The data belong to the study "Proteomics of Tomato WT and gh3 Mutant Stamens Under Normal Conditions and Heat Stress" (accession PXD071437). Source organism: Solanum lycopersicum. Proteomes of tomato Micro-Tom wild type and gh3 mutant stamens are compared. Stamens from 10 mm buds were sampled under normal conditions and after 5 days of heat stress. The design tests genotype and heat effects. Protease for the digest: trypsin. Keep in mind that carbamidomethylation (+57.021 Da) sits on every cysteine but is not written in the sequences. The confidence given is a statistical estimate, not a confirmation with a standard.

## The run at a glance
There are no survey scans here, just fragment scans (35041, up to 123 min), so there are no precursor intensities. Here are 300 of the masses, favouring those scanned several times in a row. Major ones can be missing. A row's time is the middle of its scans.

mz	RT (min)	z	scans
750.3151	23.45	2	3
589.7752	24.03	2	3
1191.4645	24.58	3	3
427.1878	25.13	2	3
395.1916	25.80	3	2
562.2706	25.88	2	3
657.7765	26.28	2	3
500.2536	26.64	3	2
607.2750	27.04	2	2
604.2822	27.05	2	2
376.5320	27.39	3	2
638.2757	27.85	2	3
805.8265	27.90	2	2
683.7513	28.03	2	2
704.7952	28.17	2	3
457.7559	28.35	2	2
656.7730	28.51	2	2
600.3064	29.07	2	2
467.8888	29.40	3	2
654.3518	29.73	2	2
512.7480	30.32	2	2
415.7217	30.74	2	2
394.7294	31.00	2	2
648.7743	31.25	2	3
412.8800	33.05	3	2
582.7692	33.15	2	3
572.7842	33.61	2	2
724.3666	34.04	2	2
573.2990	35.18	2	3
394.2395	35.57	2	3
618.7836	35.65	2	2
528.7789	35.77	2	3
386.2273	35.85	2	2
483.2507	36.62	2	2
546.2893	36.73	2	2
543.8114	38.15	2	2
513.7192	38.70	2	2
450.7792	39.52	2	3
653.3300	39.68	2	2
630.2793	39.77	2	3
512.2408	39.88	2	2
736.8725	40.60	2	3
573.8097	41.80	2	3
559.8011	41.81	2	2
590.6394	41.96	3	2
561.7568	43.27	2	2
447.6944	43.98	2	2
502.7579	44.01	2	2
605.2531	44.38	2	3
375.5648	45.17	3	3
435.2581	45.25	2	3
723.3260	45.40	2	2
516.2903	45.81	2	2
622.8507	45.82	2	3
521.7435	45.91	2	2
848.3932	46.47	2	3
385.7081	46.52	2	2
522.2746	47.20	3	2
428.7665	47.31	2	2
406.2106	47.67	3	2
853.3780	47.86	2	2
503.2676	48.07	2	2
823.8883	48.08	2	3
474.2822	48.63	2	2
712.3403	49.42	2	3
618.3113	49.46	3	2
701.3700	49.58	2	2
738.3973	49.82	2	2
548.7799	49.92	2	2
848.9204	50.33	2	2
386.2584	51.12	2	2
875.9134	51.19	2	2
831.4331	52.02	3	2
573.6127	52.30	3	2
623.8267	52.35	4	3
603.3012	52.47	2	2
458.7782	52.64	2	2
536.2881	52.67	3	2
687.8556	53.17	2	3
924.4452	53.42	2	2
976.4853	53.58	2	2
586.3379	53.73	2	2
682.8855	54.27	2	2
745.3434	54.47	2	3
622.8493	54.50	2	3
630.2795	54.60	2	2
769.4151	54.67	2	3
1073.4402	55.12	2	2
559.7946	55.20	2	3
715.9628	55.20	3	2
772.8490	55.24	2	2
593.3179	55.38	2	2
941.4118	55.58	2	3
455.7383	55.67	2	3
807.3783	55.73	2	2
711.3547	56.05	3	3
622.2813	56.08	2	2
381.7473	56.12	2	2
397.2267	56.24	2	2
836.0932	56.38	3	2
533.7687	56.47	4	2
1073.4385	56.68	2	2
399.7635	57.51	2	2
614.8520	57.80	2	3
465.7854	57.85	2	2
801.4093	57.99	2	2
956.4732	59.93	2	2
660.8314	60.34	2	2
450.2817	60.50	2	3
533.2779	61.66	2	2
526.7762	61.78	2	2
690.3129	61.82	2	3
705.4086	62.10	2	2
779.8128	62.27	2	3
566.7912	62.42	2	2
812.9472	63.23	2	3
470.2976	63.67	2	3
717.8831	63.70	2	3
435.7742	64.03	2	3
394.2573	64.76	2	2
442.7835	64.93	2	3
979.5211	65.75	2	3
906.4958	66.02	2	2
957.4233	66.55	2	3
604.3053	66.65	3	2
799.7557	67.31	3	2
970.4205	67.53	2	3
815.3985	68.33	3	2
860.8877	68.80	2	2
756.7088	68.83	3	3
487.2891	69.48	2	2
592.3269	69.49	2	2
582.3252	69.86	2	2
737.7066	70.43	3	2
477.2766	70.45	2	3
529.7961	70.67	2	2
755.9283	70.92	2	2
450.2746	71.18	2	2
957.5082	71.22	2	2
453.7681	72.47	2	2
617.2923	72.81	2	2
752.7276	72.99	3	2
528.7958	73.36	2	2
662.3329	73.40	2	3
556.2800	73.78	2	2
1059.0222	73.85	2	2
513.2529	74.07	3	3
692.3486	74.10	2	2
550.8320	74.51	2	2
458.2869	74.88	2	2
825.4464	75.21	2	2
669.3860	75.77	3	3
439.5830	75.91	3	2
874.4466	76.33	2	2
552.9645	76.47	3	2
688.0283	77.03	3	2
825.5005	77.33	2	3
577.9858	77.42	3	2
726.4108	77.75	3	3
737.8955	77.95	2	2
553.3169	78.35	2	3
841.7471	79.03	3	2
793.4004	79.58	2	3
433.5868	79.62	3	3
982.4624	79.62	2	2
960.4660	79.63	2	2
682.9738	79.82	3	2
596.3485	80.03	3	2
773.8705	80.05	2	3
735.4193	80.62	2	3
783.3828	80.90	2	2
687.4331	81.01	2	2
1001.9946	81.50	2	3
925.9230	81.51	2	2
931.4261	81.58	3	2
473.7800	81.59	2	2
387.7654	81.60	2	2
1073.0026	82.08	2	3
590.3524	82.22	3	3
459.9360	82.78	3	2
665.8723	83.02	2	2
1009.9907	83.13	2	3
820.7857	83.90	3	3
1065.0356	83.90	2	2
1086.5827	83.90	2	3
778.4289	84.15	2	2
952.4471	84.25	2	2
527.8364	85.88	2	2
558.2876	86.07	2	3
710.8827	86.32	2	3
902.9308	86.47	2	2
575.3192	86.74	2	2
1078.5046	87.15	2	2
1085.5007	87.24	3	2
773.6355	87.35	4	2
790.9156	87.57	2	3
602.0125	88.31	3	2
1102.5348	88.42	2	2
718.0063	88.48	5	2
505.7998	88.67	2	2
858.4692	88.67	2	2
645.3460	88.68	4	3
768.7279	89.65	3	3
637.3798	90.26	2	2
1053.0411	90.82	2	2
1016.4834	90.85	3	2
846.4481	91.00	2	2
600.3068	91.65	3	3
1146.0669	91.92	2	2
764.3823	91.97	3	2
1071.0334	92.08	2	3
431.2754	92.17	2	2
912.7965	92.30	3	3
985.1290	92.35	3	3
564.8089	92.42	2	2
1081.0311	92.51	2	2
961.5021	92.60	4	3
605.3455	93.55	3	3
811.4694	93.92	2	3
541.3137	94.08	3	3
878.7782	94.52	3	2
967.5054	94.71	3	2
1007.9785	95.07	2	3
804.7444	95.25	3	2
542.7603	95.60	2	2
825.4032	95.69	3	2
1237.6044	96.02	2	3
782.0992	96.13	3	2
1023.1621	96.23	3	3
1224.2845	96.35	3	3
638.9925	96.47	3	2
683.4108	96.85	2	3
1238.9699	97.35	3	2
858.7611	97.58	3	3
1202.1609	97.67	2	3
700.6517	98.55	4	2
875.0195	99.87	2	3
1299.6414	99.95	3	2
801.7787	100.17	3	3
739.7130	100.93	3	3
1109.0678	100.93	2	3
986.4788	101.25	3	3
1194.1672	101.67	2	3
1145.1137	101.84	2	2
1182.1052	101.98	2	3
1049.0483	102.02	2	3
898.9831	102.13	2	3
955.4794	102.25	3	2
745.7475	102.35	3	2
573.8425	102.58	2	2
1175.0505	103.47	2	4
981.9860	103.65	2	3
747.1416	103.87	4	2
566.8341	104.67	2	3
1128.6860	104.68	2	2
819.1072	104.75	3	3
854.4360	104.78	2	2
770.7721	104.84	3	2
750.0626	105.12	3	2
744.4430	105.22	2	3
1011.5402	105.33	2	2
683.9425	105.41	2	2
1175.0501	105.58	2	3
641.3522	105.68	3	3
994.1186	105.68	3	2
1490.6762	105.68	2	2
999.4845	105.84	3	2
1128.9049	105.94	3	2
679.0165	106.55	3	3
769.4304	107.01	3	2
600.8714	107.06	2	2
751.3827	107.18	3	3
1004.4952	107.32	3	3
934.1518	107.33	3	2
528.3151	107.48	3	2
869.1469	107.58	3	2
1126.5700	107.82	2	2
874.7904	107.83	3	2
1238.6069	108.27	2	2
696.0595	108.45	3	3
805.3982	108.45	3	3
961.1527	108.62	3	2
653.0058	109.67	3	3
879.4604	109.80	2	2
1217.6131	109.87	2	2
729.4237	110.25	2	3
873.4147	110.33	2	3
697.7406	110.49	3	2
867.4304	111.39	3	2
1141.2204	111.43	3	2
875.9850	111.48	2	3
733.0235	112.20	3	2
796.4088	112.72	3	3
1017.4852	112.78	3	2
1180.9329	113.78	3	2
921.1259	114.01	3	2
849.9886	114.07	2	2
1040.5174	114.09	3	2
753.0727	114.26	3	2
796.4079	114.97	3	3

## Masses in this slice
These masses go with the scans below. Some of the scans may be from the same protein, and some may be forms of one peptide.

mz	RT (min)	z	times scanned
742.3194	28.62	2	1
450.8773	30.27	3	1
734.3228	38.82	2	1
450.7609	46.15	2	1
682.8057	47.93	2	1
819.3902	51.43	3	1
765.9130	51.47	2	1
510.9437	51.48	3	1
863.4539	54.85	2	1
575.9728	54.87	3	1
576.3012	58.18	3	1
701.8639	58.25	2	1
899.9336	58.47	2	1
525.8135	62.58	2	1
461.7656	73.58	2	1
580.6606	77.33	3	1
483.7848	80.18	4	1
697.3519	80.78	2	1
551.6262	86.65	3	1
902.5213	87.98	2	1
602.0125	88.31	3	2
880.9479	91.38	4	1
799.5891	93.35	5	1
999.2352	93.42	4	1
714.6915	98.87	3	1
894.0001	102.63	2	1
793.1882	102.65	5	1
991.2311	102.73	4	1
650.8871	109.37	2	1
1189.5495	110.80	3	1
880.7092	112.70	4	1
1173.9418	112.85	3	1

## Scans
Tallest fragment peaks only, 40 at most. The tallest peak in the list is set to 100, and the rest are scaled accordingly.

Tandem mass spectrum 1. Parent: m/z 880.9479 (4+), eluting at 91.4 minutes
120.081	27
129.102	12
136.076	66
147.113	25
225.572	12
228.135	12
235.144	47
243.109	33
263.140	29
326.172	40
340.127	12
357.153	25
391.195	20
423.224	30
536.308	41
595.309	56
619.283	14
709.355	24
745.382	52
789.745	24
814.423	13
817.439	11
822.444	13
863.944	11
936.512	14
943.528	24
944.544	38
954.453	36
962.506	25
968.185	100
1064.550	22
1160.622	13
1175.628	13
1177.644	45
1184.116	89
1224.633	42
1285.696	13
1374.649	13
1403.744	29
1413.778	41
Potential peptides:
1. YVQNNPPDLIPEEDRNVNHVLEILNPYSTK (very likely)
Explained peaks: 968.185 = y25(3+), 1184.116 = y20(2+), 136.076 = immonium Y, 595.309 = y5, 235.144 = a2, 1177.644 = y10, 1413.778 = y12, 536.308 = internal-PPDLI, 326.172 = internal-PDL, 243.109 = internal-QN, 423.224 = internal-PPDL, 263.140 = b2, 357.153 = internal-QNN, 147.113 = y1, 789.745 = y20(3+), 709.355 = y6, 1064.550 = y9, 391.195 = b3, 619.283 = b5, 822.444 = y7, 1160.622 = y10-17, 129.102 = y1-18, 228.135 = internal-VQ

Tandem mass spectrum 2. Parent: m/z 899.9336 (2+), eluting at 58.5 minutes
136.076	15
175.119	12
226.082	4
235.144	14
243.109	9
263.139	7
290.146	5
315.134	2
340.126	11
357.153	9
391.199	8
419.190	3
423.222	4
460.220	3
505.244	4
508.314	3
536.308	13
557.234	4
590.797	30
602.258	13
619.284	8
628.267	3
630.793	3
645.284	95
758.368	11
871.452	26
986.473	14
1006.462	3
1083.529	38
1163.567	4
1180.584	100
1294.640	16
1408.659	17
Against scan 1, the neutral mass is about 1721.91 Da lighter. Recurring here: scan 1's b2, b3 and b5.
Potential peptides:
1. YVQNNPPDLIPEEDR (near certain)
Explained peaks: 1180.584 = y10, 645.284 = y5, 1083.529 = y9, 590.797 = y10(2+), 871.452 = y7, 1408.659 = y12, 136.076 = immonium Y, 235.144 = a2, 986.473 = y8, 536.308 = internal-PPDLI, 602.258 = b5-17, 175.119 = y1, 758.368 = y6, 243.109 = internal-QN, 357.153 = internal-QNN, 391.199 = b3, 619.284 = b5, 263.139 = b2, 290.146 = y2, 423.222 = internal-PPDL, 505.244 = b4, 1163.567 = y10-17, 419.190 = y3

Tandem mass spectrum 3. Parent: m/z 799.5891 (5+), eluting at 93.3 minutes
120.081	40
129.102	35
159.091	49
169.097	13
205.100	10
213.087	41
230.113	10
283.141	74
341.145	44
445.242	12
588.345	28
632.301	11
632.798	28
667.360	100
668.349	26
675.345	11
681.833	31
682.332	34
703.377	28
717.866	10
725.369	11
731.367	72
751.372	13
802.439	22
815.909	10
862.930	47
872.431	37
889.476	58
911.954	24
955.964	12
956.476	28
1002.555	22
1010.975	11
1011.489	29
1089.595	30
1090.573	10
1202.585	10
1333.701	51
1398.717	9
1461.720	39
Potential peptides:
1. KVVSFVGM[Oxidation]HM[Oxidation]DVVPANPDQWEFDPFSLSVDGDKLR (very likely)
Explained peaks: 667.360 = y12(2+), 283.141 = internal-PAN, 731.367 = b13(2+), 889.476 = y8, 1333.701 = y12, 159.091 = immonium W, 862.930 = y15(2+), 341.145 = internal-PDQ, 213.087 = internal-PD, 120.081 = immonium F, 1461.720 = b13, 872.431 = b16(2+), 682.332 = b12(2+) 13C, 681.833 = b12(2+), 1089.595 = y10, 1011.489 = y17-17(2+), 703.377 = y6, 588.345 = y5, 911.954 = b17-18(2+), 802.439 = y7, 1002.555 = y9, 169.097 = internal-PA, 955.964 = y16(2+), 445.242 = y8(2+), 632.301 = b11(2+)

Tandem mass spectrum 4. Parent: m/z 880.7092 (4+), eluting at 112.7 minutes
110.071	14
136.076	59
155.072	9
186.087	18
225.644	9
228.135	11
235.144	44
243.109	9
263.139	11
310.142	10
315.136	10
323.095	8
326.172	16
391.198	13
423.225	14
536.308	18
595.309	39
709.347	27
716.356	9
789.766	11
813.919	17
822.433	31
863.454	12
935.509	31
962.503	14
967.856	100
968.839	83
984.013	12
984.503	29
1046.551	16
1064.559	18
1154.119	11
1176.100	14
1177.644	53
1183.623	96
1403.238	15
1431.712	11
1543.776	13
Potential peptides:
1. YVQNNPPDLIPEEDRIVNHVLEILNPYSTK (very likely)
Explained peaks: 967.856 = y25(3+), 1183.623 = y20(2+), 136.076 = immonium Y, 1177.644 = y10, 235.144 = a2, 595.309 = y5, 822.433 = y7, 935.509 = y8, 709.347 = y6, 536.308 = internal-PPDLI, 1064.559 = y9, 1046.551 = y9-18, 326.172 = internal-PDL, 423.225 = internal-PPDL, 110.071 = immonium H, 391.198 = b3, 263.139 = b2, 228.135 = internal-VQ, 310.142 = internal-PPD, 243.109 = internal-QN

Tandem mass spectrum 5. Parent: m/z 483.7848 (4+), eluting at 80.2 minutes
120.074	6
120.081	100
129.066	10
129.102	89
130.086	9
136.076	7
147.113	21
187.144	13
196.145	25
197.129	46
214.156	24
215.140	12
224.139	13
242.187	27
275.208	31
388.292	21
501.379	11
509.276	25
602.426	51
Potential peptides:
1. QILGDLNKDSFVTLLKK (very likely)
Explained peaks: 120.081 = immonium F, 129.102 = y1-18, 602.426 = y5, 197.129 = internal-TL-18, 275.208 = y2, 242.187 = internal-LK, 509.276 = b5-18, 214.156 = a2, 388.292 = y3, 147.113 = y1, 187.144 = internal-TL-28, 224.139 = b2-18, 215.140 = internal-TL, 501.379 = y4, 130.086 = y1-17

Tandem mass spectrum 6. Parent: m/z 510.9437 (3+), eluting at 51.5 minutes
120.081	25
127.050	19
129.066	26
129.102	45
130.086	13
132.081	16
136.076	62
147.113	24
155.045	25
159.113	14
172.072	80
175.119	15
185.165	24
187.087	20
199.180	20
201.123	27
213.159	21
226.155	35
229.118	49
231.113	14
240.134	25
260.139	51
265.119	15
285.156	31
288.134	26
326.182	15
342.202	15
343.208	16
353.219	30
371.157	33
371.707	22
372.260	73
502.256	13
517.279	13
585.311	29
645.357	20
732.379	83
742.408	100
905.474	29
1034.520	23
Potential peptides:
1. GNLIVEYPGTDPKK (near certain)
Explained peaks: 742.408 = y7, 172.072 = b2, 372.260 = y3, 136.076 = immonium Y, 229.118 = internal-VE, 129.102 = y1-18, 226.155 = internal-PK, 371.157 = internal-PGTD, 285.156 = b3, 905.474 = y8, 201.123 = internal-VE-28, 155.045 = b2-17, 185.165 = internal-IV-28, 147.113 = y1, 1034.520 = y9, 371.707 = y7(2+), 213.159 = internal-IV, 645.357 = y6, 342.202 = internal-IVE, 130.086 = y1-17

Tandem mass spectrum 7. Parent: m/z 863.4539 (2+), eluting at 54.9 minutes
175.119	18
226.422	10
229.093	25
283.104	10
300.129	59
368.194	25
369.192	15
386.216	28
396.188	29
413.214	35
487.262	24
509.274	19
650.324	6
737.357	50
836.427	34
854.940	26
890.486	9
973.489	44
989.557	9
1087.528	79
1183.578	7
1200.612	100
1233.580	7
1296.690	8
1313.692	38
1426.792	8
Potential peptides:
1. NGGALIINHVSYTPNR (near certain)
Explained peaks: 1200.612 = y10, 1087.528 = y9, 300.129 = b4, 737.357 = y6, 973.489 = y8, 1313.692 = y11, 413.214 = b5, 836.427 = y7, 396.188 = b5-17, 386.216 = y3, 854.940 = prec-17(2+), 229.093 = b3, 487.262 = y4, 509.274 = b6-17, 175.119 = y1, 369.192 = y3-17, 283.104 = b4-17, 890.486 = b9, 989.557 = b10, 1426.792 = y12, 1183.578 = y10-17, 650.324 = y5

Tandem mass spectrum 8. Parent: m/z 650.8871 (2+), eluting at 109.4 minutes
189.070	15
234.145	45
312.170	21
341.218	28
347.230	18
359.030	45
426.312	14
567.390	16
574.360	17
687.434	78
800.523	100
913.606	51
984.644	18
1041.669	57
Potential peptides:
1. AGMGALLLNILSK (near certain)
Explained peaks: 800.523 = y7, 687.434 = y6, 1041.669 = y10, 913.606 = y8, 234.145 = y2, 341.218 = internal-LLN, 347.230 = y3, 984.644 = y9, 574.360 = y5, 189.070 = internal-GM

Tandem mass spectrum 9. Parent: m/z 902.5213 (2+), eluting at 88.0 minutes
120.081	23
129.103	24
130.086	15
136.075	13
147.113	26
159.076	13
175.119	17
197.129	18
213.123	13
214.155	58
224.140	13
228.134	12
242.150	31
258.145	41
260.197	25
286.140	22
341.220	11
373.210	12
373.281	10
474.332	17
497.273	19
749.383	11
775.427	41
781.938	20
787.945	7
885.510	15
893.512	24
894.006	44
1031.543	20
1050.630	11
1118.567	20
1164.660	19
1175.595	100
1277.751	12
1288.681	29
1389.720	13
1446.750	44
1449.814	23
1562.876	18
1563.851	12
Potential peptides:
1. QILGDLNKDSFVTLLK (very likely)
Explained peaks: 214.155 = a2, 894.006 = prec-17(2+), 242.150 = b2, 147.113 = y1, 260.197 = y2, 893.512 = prec-18(2+), 129.103 = y1-18, 120.081 = immonium F, 1449.814 = y13, 286.140 = internal-LGD, 781.938 = y14(2+), 1164.660 = y10, 1562.876 = y14, 474.332 = y4, 130.086 = y1-17, 224.140 = b2-18, 228.134 = internal-LN, 1277.751 = y11, 1050.630 = y9, 373.281 = y3

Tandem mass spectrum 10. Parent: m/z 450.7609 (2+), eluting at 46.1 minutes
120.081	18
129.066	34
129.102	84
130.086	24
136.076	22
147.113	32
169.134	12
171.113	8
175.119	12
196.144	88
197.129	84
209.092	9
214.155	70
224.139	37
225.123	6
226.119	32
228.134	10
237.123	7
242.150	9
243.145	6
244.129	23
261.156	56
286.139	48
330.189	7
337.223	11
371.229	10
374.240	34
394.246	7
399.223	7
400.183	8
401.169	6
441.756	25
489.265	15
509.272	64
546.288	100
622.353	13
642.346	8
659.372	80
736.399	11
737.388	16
Relative to scan 9, the neutral mass is about 903.52 Da lighter. Recurring here: scan 9's b2 and y1. Moved by the same mass: that scan's y11 to 374.240 (y3 here), y13 to 546.288 (y5 here).
Potential peptides:
1. QILGDLNK (near certain)
Explained peaks: 546.288 = y5, 129.102 = y1-18, 659.372 = y6, 214.155 = a2, 509.272 = b5-18, 261.156 = y2, 286.139 = internal-LGD, 224.139 = b2-18, 374.240 = y3, 147.113 = y1, 441.756 = prec-18(2+), 130.086 = y1-17, 244.129 = y2-17, 737.388 = b7-17, 489.265 = y4, 622.353 = b6-18, 736.399 = b7-18, 337.223 = b3-18, 228.134 = internal-LN, 242.150 = b2, 171.113 = internal-LG, 642.346 = y6-17, 400.183 = internal-GDLN, 330.189 = y6(2+), 399.223 = internal-ILGD, 394.246 = b4-18, 243.145 = y2-18, 225.123 = b2-17

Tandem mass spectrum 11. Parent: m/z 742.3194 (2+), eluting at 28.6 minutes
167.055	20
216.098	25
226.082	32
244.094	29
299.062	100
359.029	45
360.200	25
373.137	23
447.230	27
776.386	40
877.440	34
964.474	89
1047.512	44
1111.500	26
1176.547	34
Potential peptides:
1. NEEM[Oxidation]STSELSGGAR (near certain)
Explained peaks: 964.474 = y10, 1047.512 = y11-64, 776.386 = y8, 877.440 = y9, 1176.547 = y12-64, 226.082 = b2-18, 244.094 = b2, 447.230 = y5, 1111.500 = y11, 216.098 = a2, 360.200 = y4, 373.137 = b3

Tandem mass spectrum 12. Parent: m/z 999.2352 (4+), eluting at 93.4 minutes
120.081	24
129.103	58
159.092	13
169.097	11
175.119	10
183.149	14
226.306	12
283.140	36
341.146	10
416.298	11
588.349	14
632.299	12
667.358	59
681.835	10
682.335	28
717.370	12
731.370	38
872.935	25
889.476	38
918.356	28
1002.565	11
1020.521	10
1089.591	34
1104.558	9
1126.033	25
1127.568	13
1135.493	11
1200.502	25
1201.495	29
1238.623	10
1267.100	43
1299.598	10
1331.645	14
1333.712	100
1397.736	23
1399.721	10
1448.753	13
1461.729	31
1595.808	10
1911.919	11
Same neutral mass as scan 3, at another charge and at about the same time. Shared peaks include that scan's b13, b13(2+), y5, y8, y9, y10, y12 and y12(2+).
Potential peptides:
1. KVVSFVGM[Oxidation]HM[Oxidation]DVVPANPDQWEFDPFSLSVDGDKLR (very likely)
Explained peaks: 1333.712 = y12, 667.358 = y12(2+), 1267.100 = y22(2+), 889.476 = y8, 731.370 = b13(2+), 283.140 = internal-PAN, 1089.591 = y10, 1461.729 = b13, 1126.033 = y19(2+), 120.081 = immonium F, 1397.736 = b13-64, 588.349 = y5, 159.092 = immonium W, 1448.753 = y13, 632.299 = b11(2+), 416.298 = y3, 1002.565 = y9, 169.097 = internal-PA, 341.146 = internal-PDQ, 681.835 = b12(2+), 1595.808 = y14, 175.119 = y1

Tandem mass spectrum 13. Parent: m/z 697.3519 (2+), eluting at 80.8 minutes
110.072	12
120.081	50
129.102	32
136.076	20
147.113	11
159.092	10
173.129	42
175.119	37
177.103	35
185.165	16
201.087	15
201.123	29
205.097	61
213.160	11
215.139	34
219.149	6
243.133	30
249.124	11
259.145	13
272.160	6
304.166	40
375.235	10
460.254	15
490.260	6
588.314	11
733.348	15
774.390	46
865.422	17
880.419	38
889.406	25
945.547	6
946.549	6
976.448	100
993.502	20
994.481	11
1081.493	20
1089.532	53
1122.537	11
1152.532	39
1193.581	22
Potential peptides:
1. SIAEIFQDDLSR (near certain)
Explained peaks: 120.081 = immonium F, 173.129 = a2, 880.419 = y7, 175.119 = y1, 201.123 = b2, 1193.581 = y10, 993.502 = y8, 733.348 = y6, 1122.537 = y9, 375.235 = y3, 490.260 = y4, 272.160 = b3
Probable co-eluting peptide: GFVISDWQGIDR (2+), giving 205.097 = b2, 304.166 = b3, 460.254 = y4, 588.314 = y5, 774.390 = y6, 976.448 = y8, 1089.532 = y9

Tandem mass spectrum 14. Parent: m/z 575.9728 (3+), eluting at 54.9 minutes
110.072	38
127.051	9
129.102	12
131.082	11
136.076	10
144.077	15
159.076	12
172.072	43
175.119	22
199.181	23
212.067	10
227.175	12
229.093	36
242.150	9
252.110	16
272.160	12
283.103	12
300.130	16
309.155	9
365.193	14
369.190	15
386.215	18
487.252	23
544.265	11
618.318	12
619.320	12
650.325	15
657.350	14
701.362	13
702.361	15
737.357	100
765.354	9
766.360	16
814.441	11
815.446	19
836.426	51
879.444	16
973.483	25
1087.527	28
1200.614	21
The same neutral mass as scan 7, in a different charge state and at about the same time. Shared peaks include that scan's y1, y3, y5, y6, y7, y8, y9 and y10.
Potential peptides:
1. NGGALIINHVSYTPNR (near certain)
Explained peaks: 737.357 = y6, 836.426 = y7, 172.072 = b2, 110.072 = immonium H, 229.093 = b3, 1087.527 = y9, 973.483 = y8, 199.181 = internal-LI-28, 175.119 = y1, 1200.614 = y10, 386.215 = y3, 252.110 = internal-NH, 300.130 = b4, 650.325 = y5, 144.077 = a2, 657.350 = y11(2+), 365.193 = internal-INH, 227.175 = internal-LI, 283.103 = b4-17, 544.265 = y9(2+), 136.076 = immonium Y, 212.067 = b3-17, 242.150 = internal-GAL

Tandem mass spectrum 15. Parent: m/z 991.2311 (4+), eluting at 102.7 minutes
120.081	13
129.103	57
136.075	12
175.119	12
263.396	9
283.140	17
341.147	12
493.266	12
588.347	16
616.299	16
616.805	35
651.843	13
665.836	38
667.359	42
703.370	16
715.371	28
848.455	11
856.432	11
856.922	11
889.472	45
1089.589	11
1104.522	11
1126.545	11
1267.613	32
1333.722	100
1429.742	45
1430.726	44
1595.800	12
Relative to scan 3, this peptide measures about 32.01 Da lighter. Recurring here: that scan's y5, y6, y8, y10, y12 and y12(2+). Moved by the same mass, divided by the ion's charge: that scan's b11(2+) to 616.299, b12(2+) to 665.836, b13(2+) to 715.371, b16(2+) to 856.432.
Potential peptides:
1. KVVSFVGMHMDVVPANPDQWEFDPFSLSVDGDKLR (very likely)
Explained peaks: 1333.722 = y12, 1429.742 = b13, 889.472 = y8, 1430.726 = y13-18, 667.359 = y12(2+), 665.836 = b12(2+), 715.371 = b13(2+), 283.140 = internal-PAN, 588.347 = y5, 616.299 = b11(2+), 703.370 = y6, 120.081 = immonium F, 493.266 = b9(2+), 341.147 = internal-PDQ, 175.119 = y1, 1595.800 = y14, 848.455 = b8, 1089.589 = y10, 856.432 = b16(2+)

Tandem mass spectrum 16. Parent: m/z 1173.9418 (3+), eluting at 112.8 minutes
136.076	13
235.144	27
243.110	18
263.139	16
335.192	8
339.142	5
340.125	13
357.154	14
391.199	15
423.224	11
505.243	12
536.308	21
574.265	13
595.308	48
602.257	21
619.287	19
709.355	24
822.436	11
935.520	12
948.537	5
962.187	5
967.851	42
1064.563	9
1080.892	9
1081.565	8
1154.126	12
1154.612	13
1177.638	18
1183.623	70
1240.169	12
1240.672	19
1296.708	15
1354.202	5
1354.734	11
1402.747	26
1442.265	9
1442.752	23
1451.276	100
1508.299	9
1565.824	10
Same neutral mass as scan 4, in a different charge state and at about the same time. Recurring here: that scan's b3, y5, y6, y7, y8, y9, y10 and y20(2+).
Potential peptides:
1. YVQNNPPDLIPEEDRIVNHVLEILNPYSTK (near certain)
Explained peaks: 1451.276 = y25(2+), 1183.623 = y20(2+), 595.308 = y5, 235.144 = a2, 1402.747 = y24(2+), 709.355 = y6, 1442.752 = y25-17(2+), 536.308 = internal-PPDLI, 602.257 = b5-17, 1240.672 = y21(2+) 13C, 619.287 = b5, 1177.638 = y10, 243.110 = internal-QN, 263.139 = b2, 1296.708 = y22(2+), 391.199 = b3, 357.154 = internal-QNN, 136.076 = immonium Y, 935.520 = y8, 505.243 = b4, 1240.169 = y21(2+), 822.436 = y7, 423.224 = internal-PPDL, 1508.299 = y26(2+), 1442.265 = y25-18(2+), 1064.563 = y9, 335.192 = y3, 948.537 = y16(2+), 1354.202 = y23(2+)

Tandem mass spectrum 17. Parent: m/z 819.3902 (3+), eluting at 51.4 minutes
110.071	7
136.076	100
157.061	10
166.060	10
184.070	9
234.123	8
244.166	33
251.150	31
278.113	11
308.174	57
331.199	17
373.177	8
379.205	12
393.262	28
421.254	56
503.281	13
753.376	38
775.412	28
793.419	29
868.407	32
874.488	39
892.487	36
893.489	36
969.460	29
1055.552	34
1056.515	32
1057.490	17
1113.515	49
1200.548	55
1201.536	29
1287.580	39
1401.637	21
Potential peptides:
1. IHGLPTSSVYNSSGSTDSYTASPK (near certain)
Explained peaks: 136.076 = immonium Y, 308.174 = b3, 421.254 = b4, 1200.548 = y12, 1113.515 = y11, 1287.580 = y13, 874.488 = b9-18, 753.376 = y7, 893.489 = b9 13C, 892.487 = b9, 1055.552 = b10, 244.166 = y2, 868.407 = y8, 251.150 = b2, 969.460 = y9, 793.419 = b8, 775.412 = b8-18, 393.262 = a4, 1401.637 = y14, 331.199 = y3, 503.281 = y5, 278.113 = internal-YN, 110.071 = immonium H

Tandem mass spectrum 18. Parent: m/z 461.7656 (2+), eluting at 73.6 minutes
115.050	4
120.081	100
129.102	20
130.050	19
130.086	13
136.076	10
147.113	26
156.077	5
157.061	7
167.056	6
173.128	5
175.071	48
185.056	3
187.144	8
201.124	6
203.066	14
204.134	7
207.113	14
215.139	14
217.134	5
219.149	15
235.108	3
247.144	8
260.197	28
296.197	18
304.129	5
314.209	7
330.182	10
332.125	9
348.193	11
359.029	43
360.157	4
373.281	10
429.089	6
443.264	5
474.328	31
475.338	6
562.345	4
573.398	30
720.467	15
Against scan 9, this peptide measures about 881.51 Da lighter. Shared peaks include that scan's y1, y2, y3 and y4.
Potential peptides:
1. DSFVTLLK (near certain)
Explained peaks: 120.081 = immonium F, 175.071 = a2, 474.328 = y4, 573.398 = y5, 260.197 = y2, 147.113 = y1, 129.102 = y1-18, 296.197 = internal-VTL-18, 720.467 = y6, 219.149 = internal-FV-28, 203.066 = b2, 215.139 = internal-TL, 207.113 = internal-SF-28, 130.086 = y1-17, 348.193 = internal-FVT, 330.182 = internal-FVT-18, 373.281 = y3, 332.125 = b3-18, 187.144 = internal-TL-28, 247.144 = internal-FV, 314.209 = internal-VTL, 201.124 = internal-VT, 173.128 = internal-VT-28, 235.108 = internal-SF, 185.056 = b2-18

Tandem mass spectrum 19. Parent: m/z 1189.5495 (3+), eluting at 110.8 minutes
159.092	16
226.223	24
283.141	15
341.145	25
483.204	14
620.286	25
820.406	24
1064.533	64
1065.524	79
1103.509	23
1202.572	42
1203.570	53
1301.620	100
Potential peptides:
1. VVSFVGMHMDVVPAN[Deamidated]PDQWEFDPFSLSVDGDK as its M+1 isotope (toss-up)
2. VVSFVGMHMDVVPANPDQ[Deamidated]WEFDPFSLSVDGDK as its M+1 isotope (long shot)
3. VVSFVGMHMDVVPANPDQWEFDPFSLSVDGDK as its M+2 isotope (long shot)
Explained peaks (best match): 1301.620 = b12, 1064.533 = y10, 1203.570 = b11 13C, 1202.572 = b11, 341.145 = internal-PDQ, 620.286 = y6, 820.406 = y8, 1103.509 = b10, 159.092 = immonium W, 483.204 = internal-HMDV

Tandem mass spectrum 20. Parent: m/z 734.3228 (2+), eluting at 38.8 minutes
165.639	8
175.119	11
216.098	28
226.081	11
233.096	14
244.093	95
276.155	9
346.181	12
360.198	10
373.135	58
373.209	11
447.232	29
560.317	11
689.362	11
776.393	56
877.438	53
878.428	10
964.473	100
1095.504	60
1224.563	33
Relative to scan 11, the neutral mass is about 15.99 Da lighter. The peaks in common include scan 11's b2, b3, y4, y5, y8, y9 and y10. Moved by the same mass: that scan's y11 to 1095.504.
Potential peptides:
1. NEEMSTSELSGGAR (near certain)
Explained peaks: 964.473 = y10, 244.093 = b2, 1095.504 = y11, 373.135 = b3, 776.393 = y8, 877.438 = y9, 1224.563 = y12, 447.232 = y5, 216.098 = a2, 175.119 = y1, 560.317 = y6, 226.081 = b2-18, 689.362 = y7, 360.198 = y4

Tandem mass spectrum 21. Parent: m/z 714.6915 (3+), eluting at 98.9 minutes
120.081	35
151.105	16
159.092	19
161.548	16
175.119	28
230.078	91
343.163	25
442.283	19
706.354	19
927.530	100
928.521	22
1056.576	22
Potential peptides:
1. DNLLEEMLQEPDEVALKR (very likely)
Explained peaks: 927.530 = y8, 230.078 = b2, 175.119 = y1, 343.163 = b3, 1056.576 = y9

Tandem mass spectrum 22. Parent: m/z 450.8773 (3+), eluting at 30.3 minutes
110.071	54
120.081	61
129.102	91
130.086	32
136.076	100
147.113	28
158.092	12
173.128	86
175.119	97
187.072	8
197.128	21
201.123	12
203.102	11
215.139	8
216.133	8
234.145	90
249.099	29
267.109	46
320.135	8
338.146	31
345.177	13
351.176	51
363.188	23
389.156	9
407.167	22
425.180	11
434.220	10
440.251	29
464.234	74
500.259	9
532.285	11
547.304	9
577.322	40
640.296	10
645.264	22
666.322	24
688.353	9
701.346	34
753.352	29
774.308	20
Potential peptides:
1. EHASYGEITESK (near certain)
Explained peaks: 136.076 = immonium Y, 129.102 = y1-18, 234.145 = y2, 464.234 = y4, 110.071 = immonium H, 267.109 = b2, 577.322 = y5, 130.086 = y1-17, 338.146 = b3, 249.099 = b2-18, 147.113 = y1, 363.188 = y3, 407.167 = b4-18, 645.264 = b6, 197.128 = internal-IT-18, 774.308 = b7, 345.177 = y3-18, 425.180 = b4, 688.353 = y6-18, 187.072 = internal-GE, 216.133 = y2-18, 320.135 = b3-18, 215.139 = internal-IT

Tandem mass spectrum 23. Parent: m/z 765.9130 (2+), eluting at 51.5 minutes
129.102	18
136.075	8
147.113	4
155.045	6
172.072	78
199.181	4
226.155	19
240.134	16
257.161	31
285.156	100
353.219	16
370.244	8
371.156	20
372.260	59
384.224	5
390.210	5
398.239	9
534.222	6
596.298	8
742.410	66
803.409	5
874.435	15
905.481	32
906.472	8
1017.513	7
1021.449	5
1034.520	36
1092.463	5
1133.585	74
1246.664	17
Same neutral mass as scan 6, in a different charge state and at about the same time. The peaks in common include that scan's b2, b3, y1, y3, y7, y8 and y9.
Potential peptides:
1. GNLIVEYPGTDPKK (near certain)
Explained peaks: 285.156 = b3, 172.072 = b2, 1133.585 = y10, 742.410 = y7, 372.260 = y3, 1034.520 = y9, 905.481 = y8, 257.161 = a3, 371.156 = internal-PGTD, 226.155 = internal-PK, 129.102 = y1-18, 1246.664 = y11, 398.239 = b4, 370.244 = a4, 136.075 = immonium Y, 155.045 = b2-17, 147.113 = y1

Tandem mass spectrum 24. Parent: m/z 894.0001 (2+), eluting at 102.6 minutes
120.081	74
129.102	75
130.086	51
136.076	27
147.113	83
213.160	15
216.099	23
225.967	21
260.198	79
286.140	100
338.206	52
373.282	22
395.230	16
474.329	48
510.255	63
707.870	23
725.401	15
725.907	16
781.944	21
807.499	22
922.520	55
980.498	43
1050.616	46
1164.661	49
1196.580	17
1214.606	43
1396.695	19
Relative to scan 9, the neutral mass is about 17.04 Da lighter. Shared peaks include scan 9's y1, y2, y3, y4, y9, y10 and y14(2+).
Potential peptides:
1. [Gln->pyro-Glu]-QILGDLNKDSFVTLLK (near certain)
Explained peaks: 286.140 = internal-LGD, 147.113 = y1, 260.198 = y2, 129.102 = y1-18, 120.081 = immonium F, 510.255 = b5, 922.520 = y8, 338.206 = b3, 130.086 = y1-17, 1164.661 = y10, 474.329 = y4, 1050.616 = y9, 1214.606 = b11, 980.498 = b9, 707.870 = b13(2+), 807.499 = y7, 373.282 = y3, 781.944 = y14(2+), 1396.695 = b13-18, 1196.580 = b11-18, 395.230 = b4, 725.907 = y13(2+) 13C, 725.401 = y13(2+)

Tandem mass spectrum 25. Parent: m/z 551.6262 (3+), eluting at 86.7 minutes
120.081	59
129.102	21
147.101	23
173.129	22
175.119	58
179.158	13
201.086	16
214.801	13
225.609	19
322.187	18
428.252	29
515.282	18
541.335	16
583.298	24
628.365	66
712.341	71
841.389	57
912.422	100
Potential peptides:
1. SIKDALIAEENFFR (near certain)
Explained peaks: 912.422 = y7, 712.341 = y5, 628.365 = b6, 120.081 = immonium F, 175.119 = y1, 841.389 = y6, 428.252 = internal-IKDA, 583.298 = y4, 173.129 = a2, 322.187 = y2, 515.282 = b5, 201.086 = internal-AE

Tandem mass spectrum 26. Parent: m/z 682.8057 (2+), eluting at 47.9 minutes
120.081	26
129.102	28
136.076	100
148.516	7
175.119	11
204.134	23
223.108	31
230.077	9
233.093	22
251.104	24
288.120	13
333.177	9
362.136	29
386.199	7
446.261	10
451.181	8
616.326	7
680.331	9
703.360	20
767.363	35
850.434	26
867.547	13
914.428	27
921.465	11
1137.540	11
Potential peptides:
1. YSEAFSSM[Oxidation]IEGK (near certain)
Explained peaks: 136.076 = immonium Y, 767.363 = y7, 223.108 = a2, 362.136 = b3-18, 129.102 = y1-18, 914.428 = y8, 120.081 = immonium F, 850.434 = y8-64, 251.104 = b2, 204.134 = y2, 233.093 = b2-18, 703.360 = y7-64, 288.120 = internal-SEA, 921.465 = y9-64, 1137.540 = y11-64, 446.261 = y4, 680.331 = y6, 333.177 = y3, 451.181 = b4

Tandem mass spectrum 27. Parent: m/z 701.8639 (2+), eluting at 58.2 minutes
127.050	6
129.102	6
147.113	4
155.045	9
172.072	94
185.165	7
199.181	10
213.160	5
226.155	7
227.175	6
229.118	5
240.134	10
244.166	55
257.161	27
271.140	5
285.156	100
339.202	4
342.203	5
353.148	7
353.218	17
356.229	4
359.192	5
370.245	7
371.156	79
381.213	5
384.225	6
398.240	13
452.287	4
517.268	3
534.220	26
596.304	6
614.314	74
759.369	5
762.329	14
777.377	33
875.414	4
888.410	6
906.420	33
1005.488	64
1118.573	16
Compared with scan 6, this peptide measures about 128.10 Da lighter. The peaks in common include that scan's b2, b3 and y1. Shifted by that mass: that scan's y3 to 244.166 (y2 here), y7 to 614.314 (y6 here), y8 to 777.377 (y7 here), y9 to 906.420 (y8 here).
Potential peptides:
1. GNLIVEYPGTDPK (near certain)
Explained peaks: 285.156 = b3, 172.072 = b2, 371.156 = internal-PGTD, 614.314 = y6, 1005.488 = y9, 244.166 = y2, 777.377 = y7, 906.420 = y8, 257.161 = a3, 1118.573 = y10, 398.240 = b4, 199.181 = internal-LI-28, 155.045 = b2-17, 226.155 = y2-18, 370.245 = a4, 185.165 = internal-IV-28, 596.304 = y6-18, 227.175 = internal-LI, 888.410 = y8-18, 129.102 = y1-18, 213.160 = internal-IV, 381.213 = b4-17, 229.118 = internal-VE, 359.192 = y3, 759.369 = y7-18, 342.203 = internal-IVE, 147.113 = y1

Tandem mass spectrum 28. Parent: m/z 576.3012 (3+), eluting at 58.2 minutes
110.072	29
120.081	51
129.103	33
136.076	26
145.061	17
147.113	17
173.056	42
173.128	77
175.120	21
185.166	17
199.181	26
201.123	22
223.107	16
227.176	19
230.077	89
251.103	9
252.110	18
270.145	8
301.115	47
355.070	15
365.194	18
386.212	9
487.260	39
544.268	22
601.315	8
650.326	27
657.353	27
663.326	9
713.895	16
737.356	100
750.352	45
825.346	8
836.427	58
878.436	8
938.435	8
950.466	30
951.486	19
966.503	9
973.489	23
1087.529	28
Compared with scan 14, the neutral mass is about 0.99 Da heavier. The peaks in common include that scan's y3, y5, y6, y7, y8, y9, y9(2+) and y11(2+). Shifted by that mass: scan 14's b2 to 173.056, b3 to 230.077, b4 to 301.115.
Potential peptides:
1. N[Deamidated]GGALIINHVSYTPNR (near certain)
Explained peaks: 737.356 = y6, 230.077 = b3, 836.427 = y7, 301.115 = b4, 173.056 = b2, 487.260 = y4, 110.072 = immonium H, 1087.529 = y9, 657.353 = y11(2+), 650.326 = y5, 136.076 = immonium Y, 199.181 = internal-LI-28, 973.489 = y8, 544.268 = y9(2+), 175.120 = y1, 227.176 = internal-LI, 252.110 = internal-NH, 365.194 = internal-INH, 145.061 = a2, 223.107 = internal-SY-28, 713.895 = y12(2+), 251.103 = internal-SY, 386.212 = y3

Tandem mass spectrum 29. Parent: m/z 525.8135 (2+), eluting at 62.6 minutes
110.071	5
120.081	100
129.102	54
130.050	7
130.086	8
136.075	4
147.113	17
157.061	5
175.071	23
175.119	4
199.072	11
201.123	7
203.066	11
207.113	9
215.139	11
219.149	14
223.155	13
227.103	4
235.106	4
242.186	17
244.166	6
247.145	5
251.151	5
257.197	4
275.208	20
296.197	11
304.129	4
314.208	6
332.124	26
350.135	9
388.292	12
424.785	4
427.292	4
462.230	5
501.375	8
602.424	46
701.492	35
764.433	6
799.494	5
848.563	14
Compared with scan 18, the neutral mass is about 128.10 Da heavier. Shared peaks include that scan's b2 and y1. Shifted by that mass: that scan's y2 to 388.292 (y3 here), y3 to 501.375 (y4 here), y4 to 602.424 (y5 here), y5 to 701.492 (y6 here), y6 to 848.563 (y7 here).
Potential peptides:
1. DSFVTLLKK (near certain)
Explained peaks: 120.081 = immonium F, 129.102 = y1-18, 602.424 = y5, 701.492 = y6, 332.124 = b3-18, 175.071 = a2, 275.208 = y2, 147.113 = y1, 242.186 = internal-LK, 848.563 = y7, 219.149 = internal-FV-28, 388.292 = y3, 296.197 = internal-VTL-18, 203.066 = b2, 215.139 = internal-TL, 350.135 = b3, 207.113 = internal-SF-28, 501.375 = y4, 130.086 = y1-17, 201.123 = internal-VT, 314.208 = internal-VTL, 247.145 = internal-FV, 235.106 = internal-SF, 427.292 = internal-VTLL, 424.785 = y7(2+), 257.197 = y2-18

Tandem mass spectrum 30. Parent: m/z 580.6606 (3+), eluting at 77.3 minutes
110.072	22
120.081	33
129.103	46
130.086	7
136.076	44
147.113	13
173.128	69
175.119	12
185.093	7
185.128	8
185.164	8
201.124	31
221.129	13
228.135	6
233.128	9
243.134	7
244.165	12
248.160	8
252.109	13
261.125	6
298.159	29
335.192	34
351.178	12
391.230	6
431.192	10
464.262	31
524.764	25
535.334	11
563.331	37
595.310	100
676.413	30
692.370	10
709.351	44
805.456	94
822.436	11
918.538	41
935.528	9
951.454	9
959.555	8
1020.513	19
Relative to scan 16, this peptide measures about 1779.84 Da lighter. Shared peaks include scan 16's y3, y5, y6, y7 and y8.
Potential peptides:
1. IVNHVLEILNPYSTK (near certain)
Explained peaks: 595.310 = y5, 805.456 = b7, 129.103 = y1-18, 136.076 = immonium Y, 709.351 = y6, 918.538 = b8, 563.331 = b5, 335.192 = y3, 464.262 = b4, 676.413 = b6, 298.159 = y5(2+), 110.072 = immonium H, 252.109 = internal-NH, 147.113 = y1, 351.178 = internal-VNH, 535.334 = a5, 822.436 = y7, 233.128 = internal-PY-28, 935.528 = y8, 248.160 = y2, 185.164 = a2, 243.134 = internal-LE, 130.086 = y1-17, 228.135 = internal-LN, 261.125 = internal-PY

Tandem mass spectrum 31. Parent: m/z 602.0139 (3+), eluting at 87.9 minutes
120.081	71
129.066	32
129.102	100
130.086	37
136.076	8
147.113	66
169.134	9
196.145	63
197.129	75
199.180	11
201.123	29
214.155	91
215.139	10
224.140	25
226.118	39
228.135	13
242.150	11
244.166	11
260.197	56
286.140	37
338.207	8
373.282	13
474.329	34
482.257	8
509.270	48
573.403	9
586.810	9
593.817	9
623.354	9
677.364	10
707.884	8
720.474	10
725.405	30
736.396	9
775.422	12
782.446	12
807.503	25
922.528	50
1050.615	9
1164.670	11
The same neutral mass as scan 9, in a different charge state and at about the same time. The peaks in common include that scan's b2, y1, y2, y3, y4, y9 and y10.
Potential peptides:
1. QILGDLNKDSFVTLLK (near certain)
Explained peaks: 129.102 = y1-18, 214.155 = a2, 197.129 = internal-TL-18, 120.081 = immonium F, 147.113 = y1, 260.197 = y2, 922.528 = y8, 509.270 = b5-18, 286.140 = internal-LGD, 130.086 = y1-17, 474.329 = y4, 725.405 = y13(2+), 201.123 = internal-VT, 807.503 = y7, 224.140 = b2-18, 228.135 = internal-LN, 373.282 = y3, 1164.670 = y10, 242.150 = b2, 215.139 = internal-TL, 720.474 = y6, 736.396 = b7-18, 573.403 = y5, 1050.615 = y9, 338.207 = b3-17

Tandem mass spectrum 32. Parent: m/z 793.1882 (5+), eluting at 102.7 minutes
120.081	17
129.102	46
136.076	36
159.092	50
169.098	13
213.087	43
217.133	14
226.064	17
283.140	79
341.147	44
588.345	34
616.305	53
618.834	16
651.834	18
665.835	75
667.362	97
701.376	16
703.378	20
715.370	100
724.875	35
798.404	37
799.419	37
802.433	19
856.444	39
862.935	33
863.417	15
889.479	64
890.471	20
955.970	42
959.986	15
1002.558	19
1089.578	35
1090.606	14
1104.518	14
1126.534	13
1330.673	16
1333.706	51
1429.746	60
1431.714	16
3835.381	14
The same neutral mass as scan 15, in a different charge state and at about the same time. Shared peaks include scan 15's b13(2+), b16(2+), y5, y6, y8, y10, y12 and y12(2+).
Potential peptides:
1. KVVSFVGMHMDVVPANPDQWEFDPFSLSVDGDKLR (near certain)
Explained peaks: 715.370 = b13(2+), 667.362 = y12(2+), 283.140 = internal-PAN, 665.835 = b12(2+), 889.479 = y8, 1429.746 = b13, 616.305 = b11(2+), 1333.706 = y12, 159.092 = immonium W, 341.147 = internal-PDQ, 213.087 = internal-PD, 955.970 = y16(2+), 856.444 = b16(2+), 799.419 = b15(2+), 798.404 = y14(2+), 1089.578 = y10, 724.875 = y13(2+), 588.345 = y5, 862.935 = y15(2+), 703.378 = y6, 802.433 = y7, 1002.558 = y9, 120.081 = immonium F, 1330.673 = b12, 618.834 = y11(2+), 1431.714 = y13-17, 169.098 = internal-PA

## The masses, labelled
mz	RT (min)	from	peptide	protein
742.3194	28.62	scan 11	NEEM[Oxidation]STSELSGGAR	GED domain-containing protein (A0A3Q7IW55)
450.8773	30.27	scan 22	EHASYGEITESK	GED domain-containing protein (A0A3Q7IW55)
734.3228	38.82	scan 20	NEEMSTSELSGGAR	GED domain-containing protein (A0A3Q7IW55)
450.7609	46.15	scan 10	QILGDLNK	Acetylornithine deacetylase (A0A3Q7HRC7)
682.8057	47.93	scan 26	YSEAFSSM[Oxidation]IEGK	GED domain-containing protein (A0A3Q7IW55)
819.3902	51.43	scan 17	IHGLPTSSVYNSSGSTDSYTASPK	GED domain-containing protein (A0A3Q7IW55)
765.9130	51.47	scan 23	GNLIVEYPGTDPKK	Acetylornithine deacetylase (A0A3Q7HRC7)
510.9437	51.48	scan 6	GNLIVEYPGTDPKK	Acetylornithine deacetylase (A0A3Q7HRC7)
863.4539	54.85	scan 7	NGGALIINHVSYTPNR	Acetylornithine deacetylase (A0A3Q7HRC7)
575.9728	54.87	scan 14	NGGALIINHVSYTPNR	Acetylornithine deacetylase (A0A3Q7HRC7)
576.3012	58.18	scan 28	N[Deamidated]GGALIINHVSYTPNR	Acetylornithine deacetylase (A0A3Q7HRC7)
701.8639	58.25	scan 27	GNLIVEYPGTDPK	Acetylornithine deacetylase (A0A3Q7HRC7)
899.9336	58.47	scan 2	YVQNNPPDLIPEEDR	Acetylornithine deacetylase (A0A3Q7HRC7)
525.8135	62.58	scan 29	DSFVTLLKK	Acetylornithine deacetylase (A0A3Q7HRC7)
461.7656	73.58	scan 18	DSFVTLLK	Acetylornithine deacetylase (A0A3Q7HRC7)
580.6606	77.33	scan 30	IVNHVLEILNPYSTK	Acetylornithine deacetylase (A0A3Q7HRC7)
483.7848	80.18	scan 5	QILGDLNKDSFVTLLKK	Acetylornithine deacetylase (A0A3Q7HRC7)
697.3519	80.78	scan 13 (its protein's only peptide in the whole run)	SIAEIFQDDLSR	PUM-HD domain-containing protein (A0A3Q7H1H3) (rests on one peptide)
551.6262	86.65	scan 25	SIKDALIAEENFFR	GED domain-containing protein (A0A3Q7IW55)
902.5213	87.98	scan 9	QILGDLNKDSFVTLLK	Acetylornithine deacetylase (A0A3Q7HRC7)
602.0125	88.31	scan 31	QILGDLNKDSFVTLLK	Acetylornithine deacetylase (A0A3Q7HRC7)
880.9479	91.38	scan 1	YVQNNPPDLIPEEDRNVNHVLEILNPYSTK	a variant or close relative of Acetylornithine deacetylase (A0A3Q7HRC7)
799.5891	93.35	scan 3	KVVSFVGM[Oxidation]HM[Oxidation]DVVPANPDQWEFDPFSLSVDGDKLR	Acetylornithine deacetylase (A0A3Q7HRC7)
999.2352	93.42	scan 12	KVVSFVGM[Oxidation]HM[Oxidation]DVVPANPDQWEFDPFSLSVDGDKLR	Acetylornithine deacetylase (A0A3Q7HRC7)
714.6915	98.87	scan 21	DNLLEEMLQEPDEVALKR	GED domain-containing protein (A0A3Q7IW55)
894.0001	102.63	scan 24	[Gln->pyro-Glu]-QILGDLNKDSFVTLLK	Acetylornithine deacetylase (A0A3Q7HRC7)
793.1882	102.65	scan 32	KVVSFVGMHMDVVPANPDQWEFDPFSLSVDGDKLR	Acetylornithine deacetylase (A0A3Q7HRC7)
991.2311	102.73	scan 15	KVVSFVGMHMDVVPANPDQWEFDPFSLSVDGDKLR	Acetylornithine deacetylase (A0A3Q7HRC7)
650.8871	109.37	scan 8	AGMGALLLNILSK	GED domain-containing protein (A0A3Q7IW55)
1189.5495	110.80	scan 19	VVSFVGMHMDVVPAN[Deamidated]PDQWEFDPFSLSVDGDK as its M+1 isotope (only a guess)	Acetylornithine deacetylase (A0A3Q7HRC7), if the peptide is right
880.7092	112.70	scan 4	YVQNNPPDLIPEEDRIVNHVLEILNPYSTK	Acetylornithine deacetylase (A0A3Q7HRC7)
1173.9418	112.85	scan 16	YVQNNPPDLIPEEDRIVNHVLEILNPYSTK	Acetylornithine deacetylase (A0A3Q7HRC7)

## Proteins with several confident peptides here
- Scans 1, 2, 3, 4, 5, 6, 7, 9, 10, 12, 14, 15, 16, 18, 23, 24, 27, 28, 29, 30, 31 and 32: 13 peptides of Acetylornithine deacetylase (A0A3Q7HRC7) or of its close relatives. Scan 19 may belong here too.
- Scans 8, 11, 17, 20, 21, 22, 25 and 26: 7 peptides of GED domain-containing protein (A0A3Q7IW55). These scans cover residues 89-102, 152-202, 548-565 and 608-631 of its 670 residues.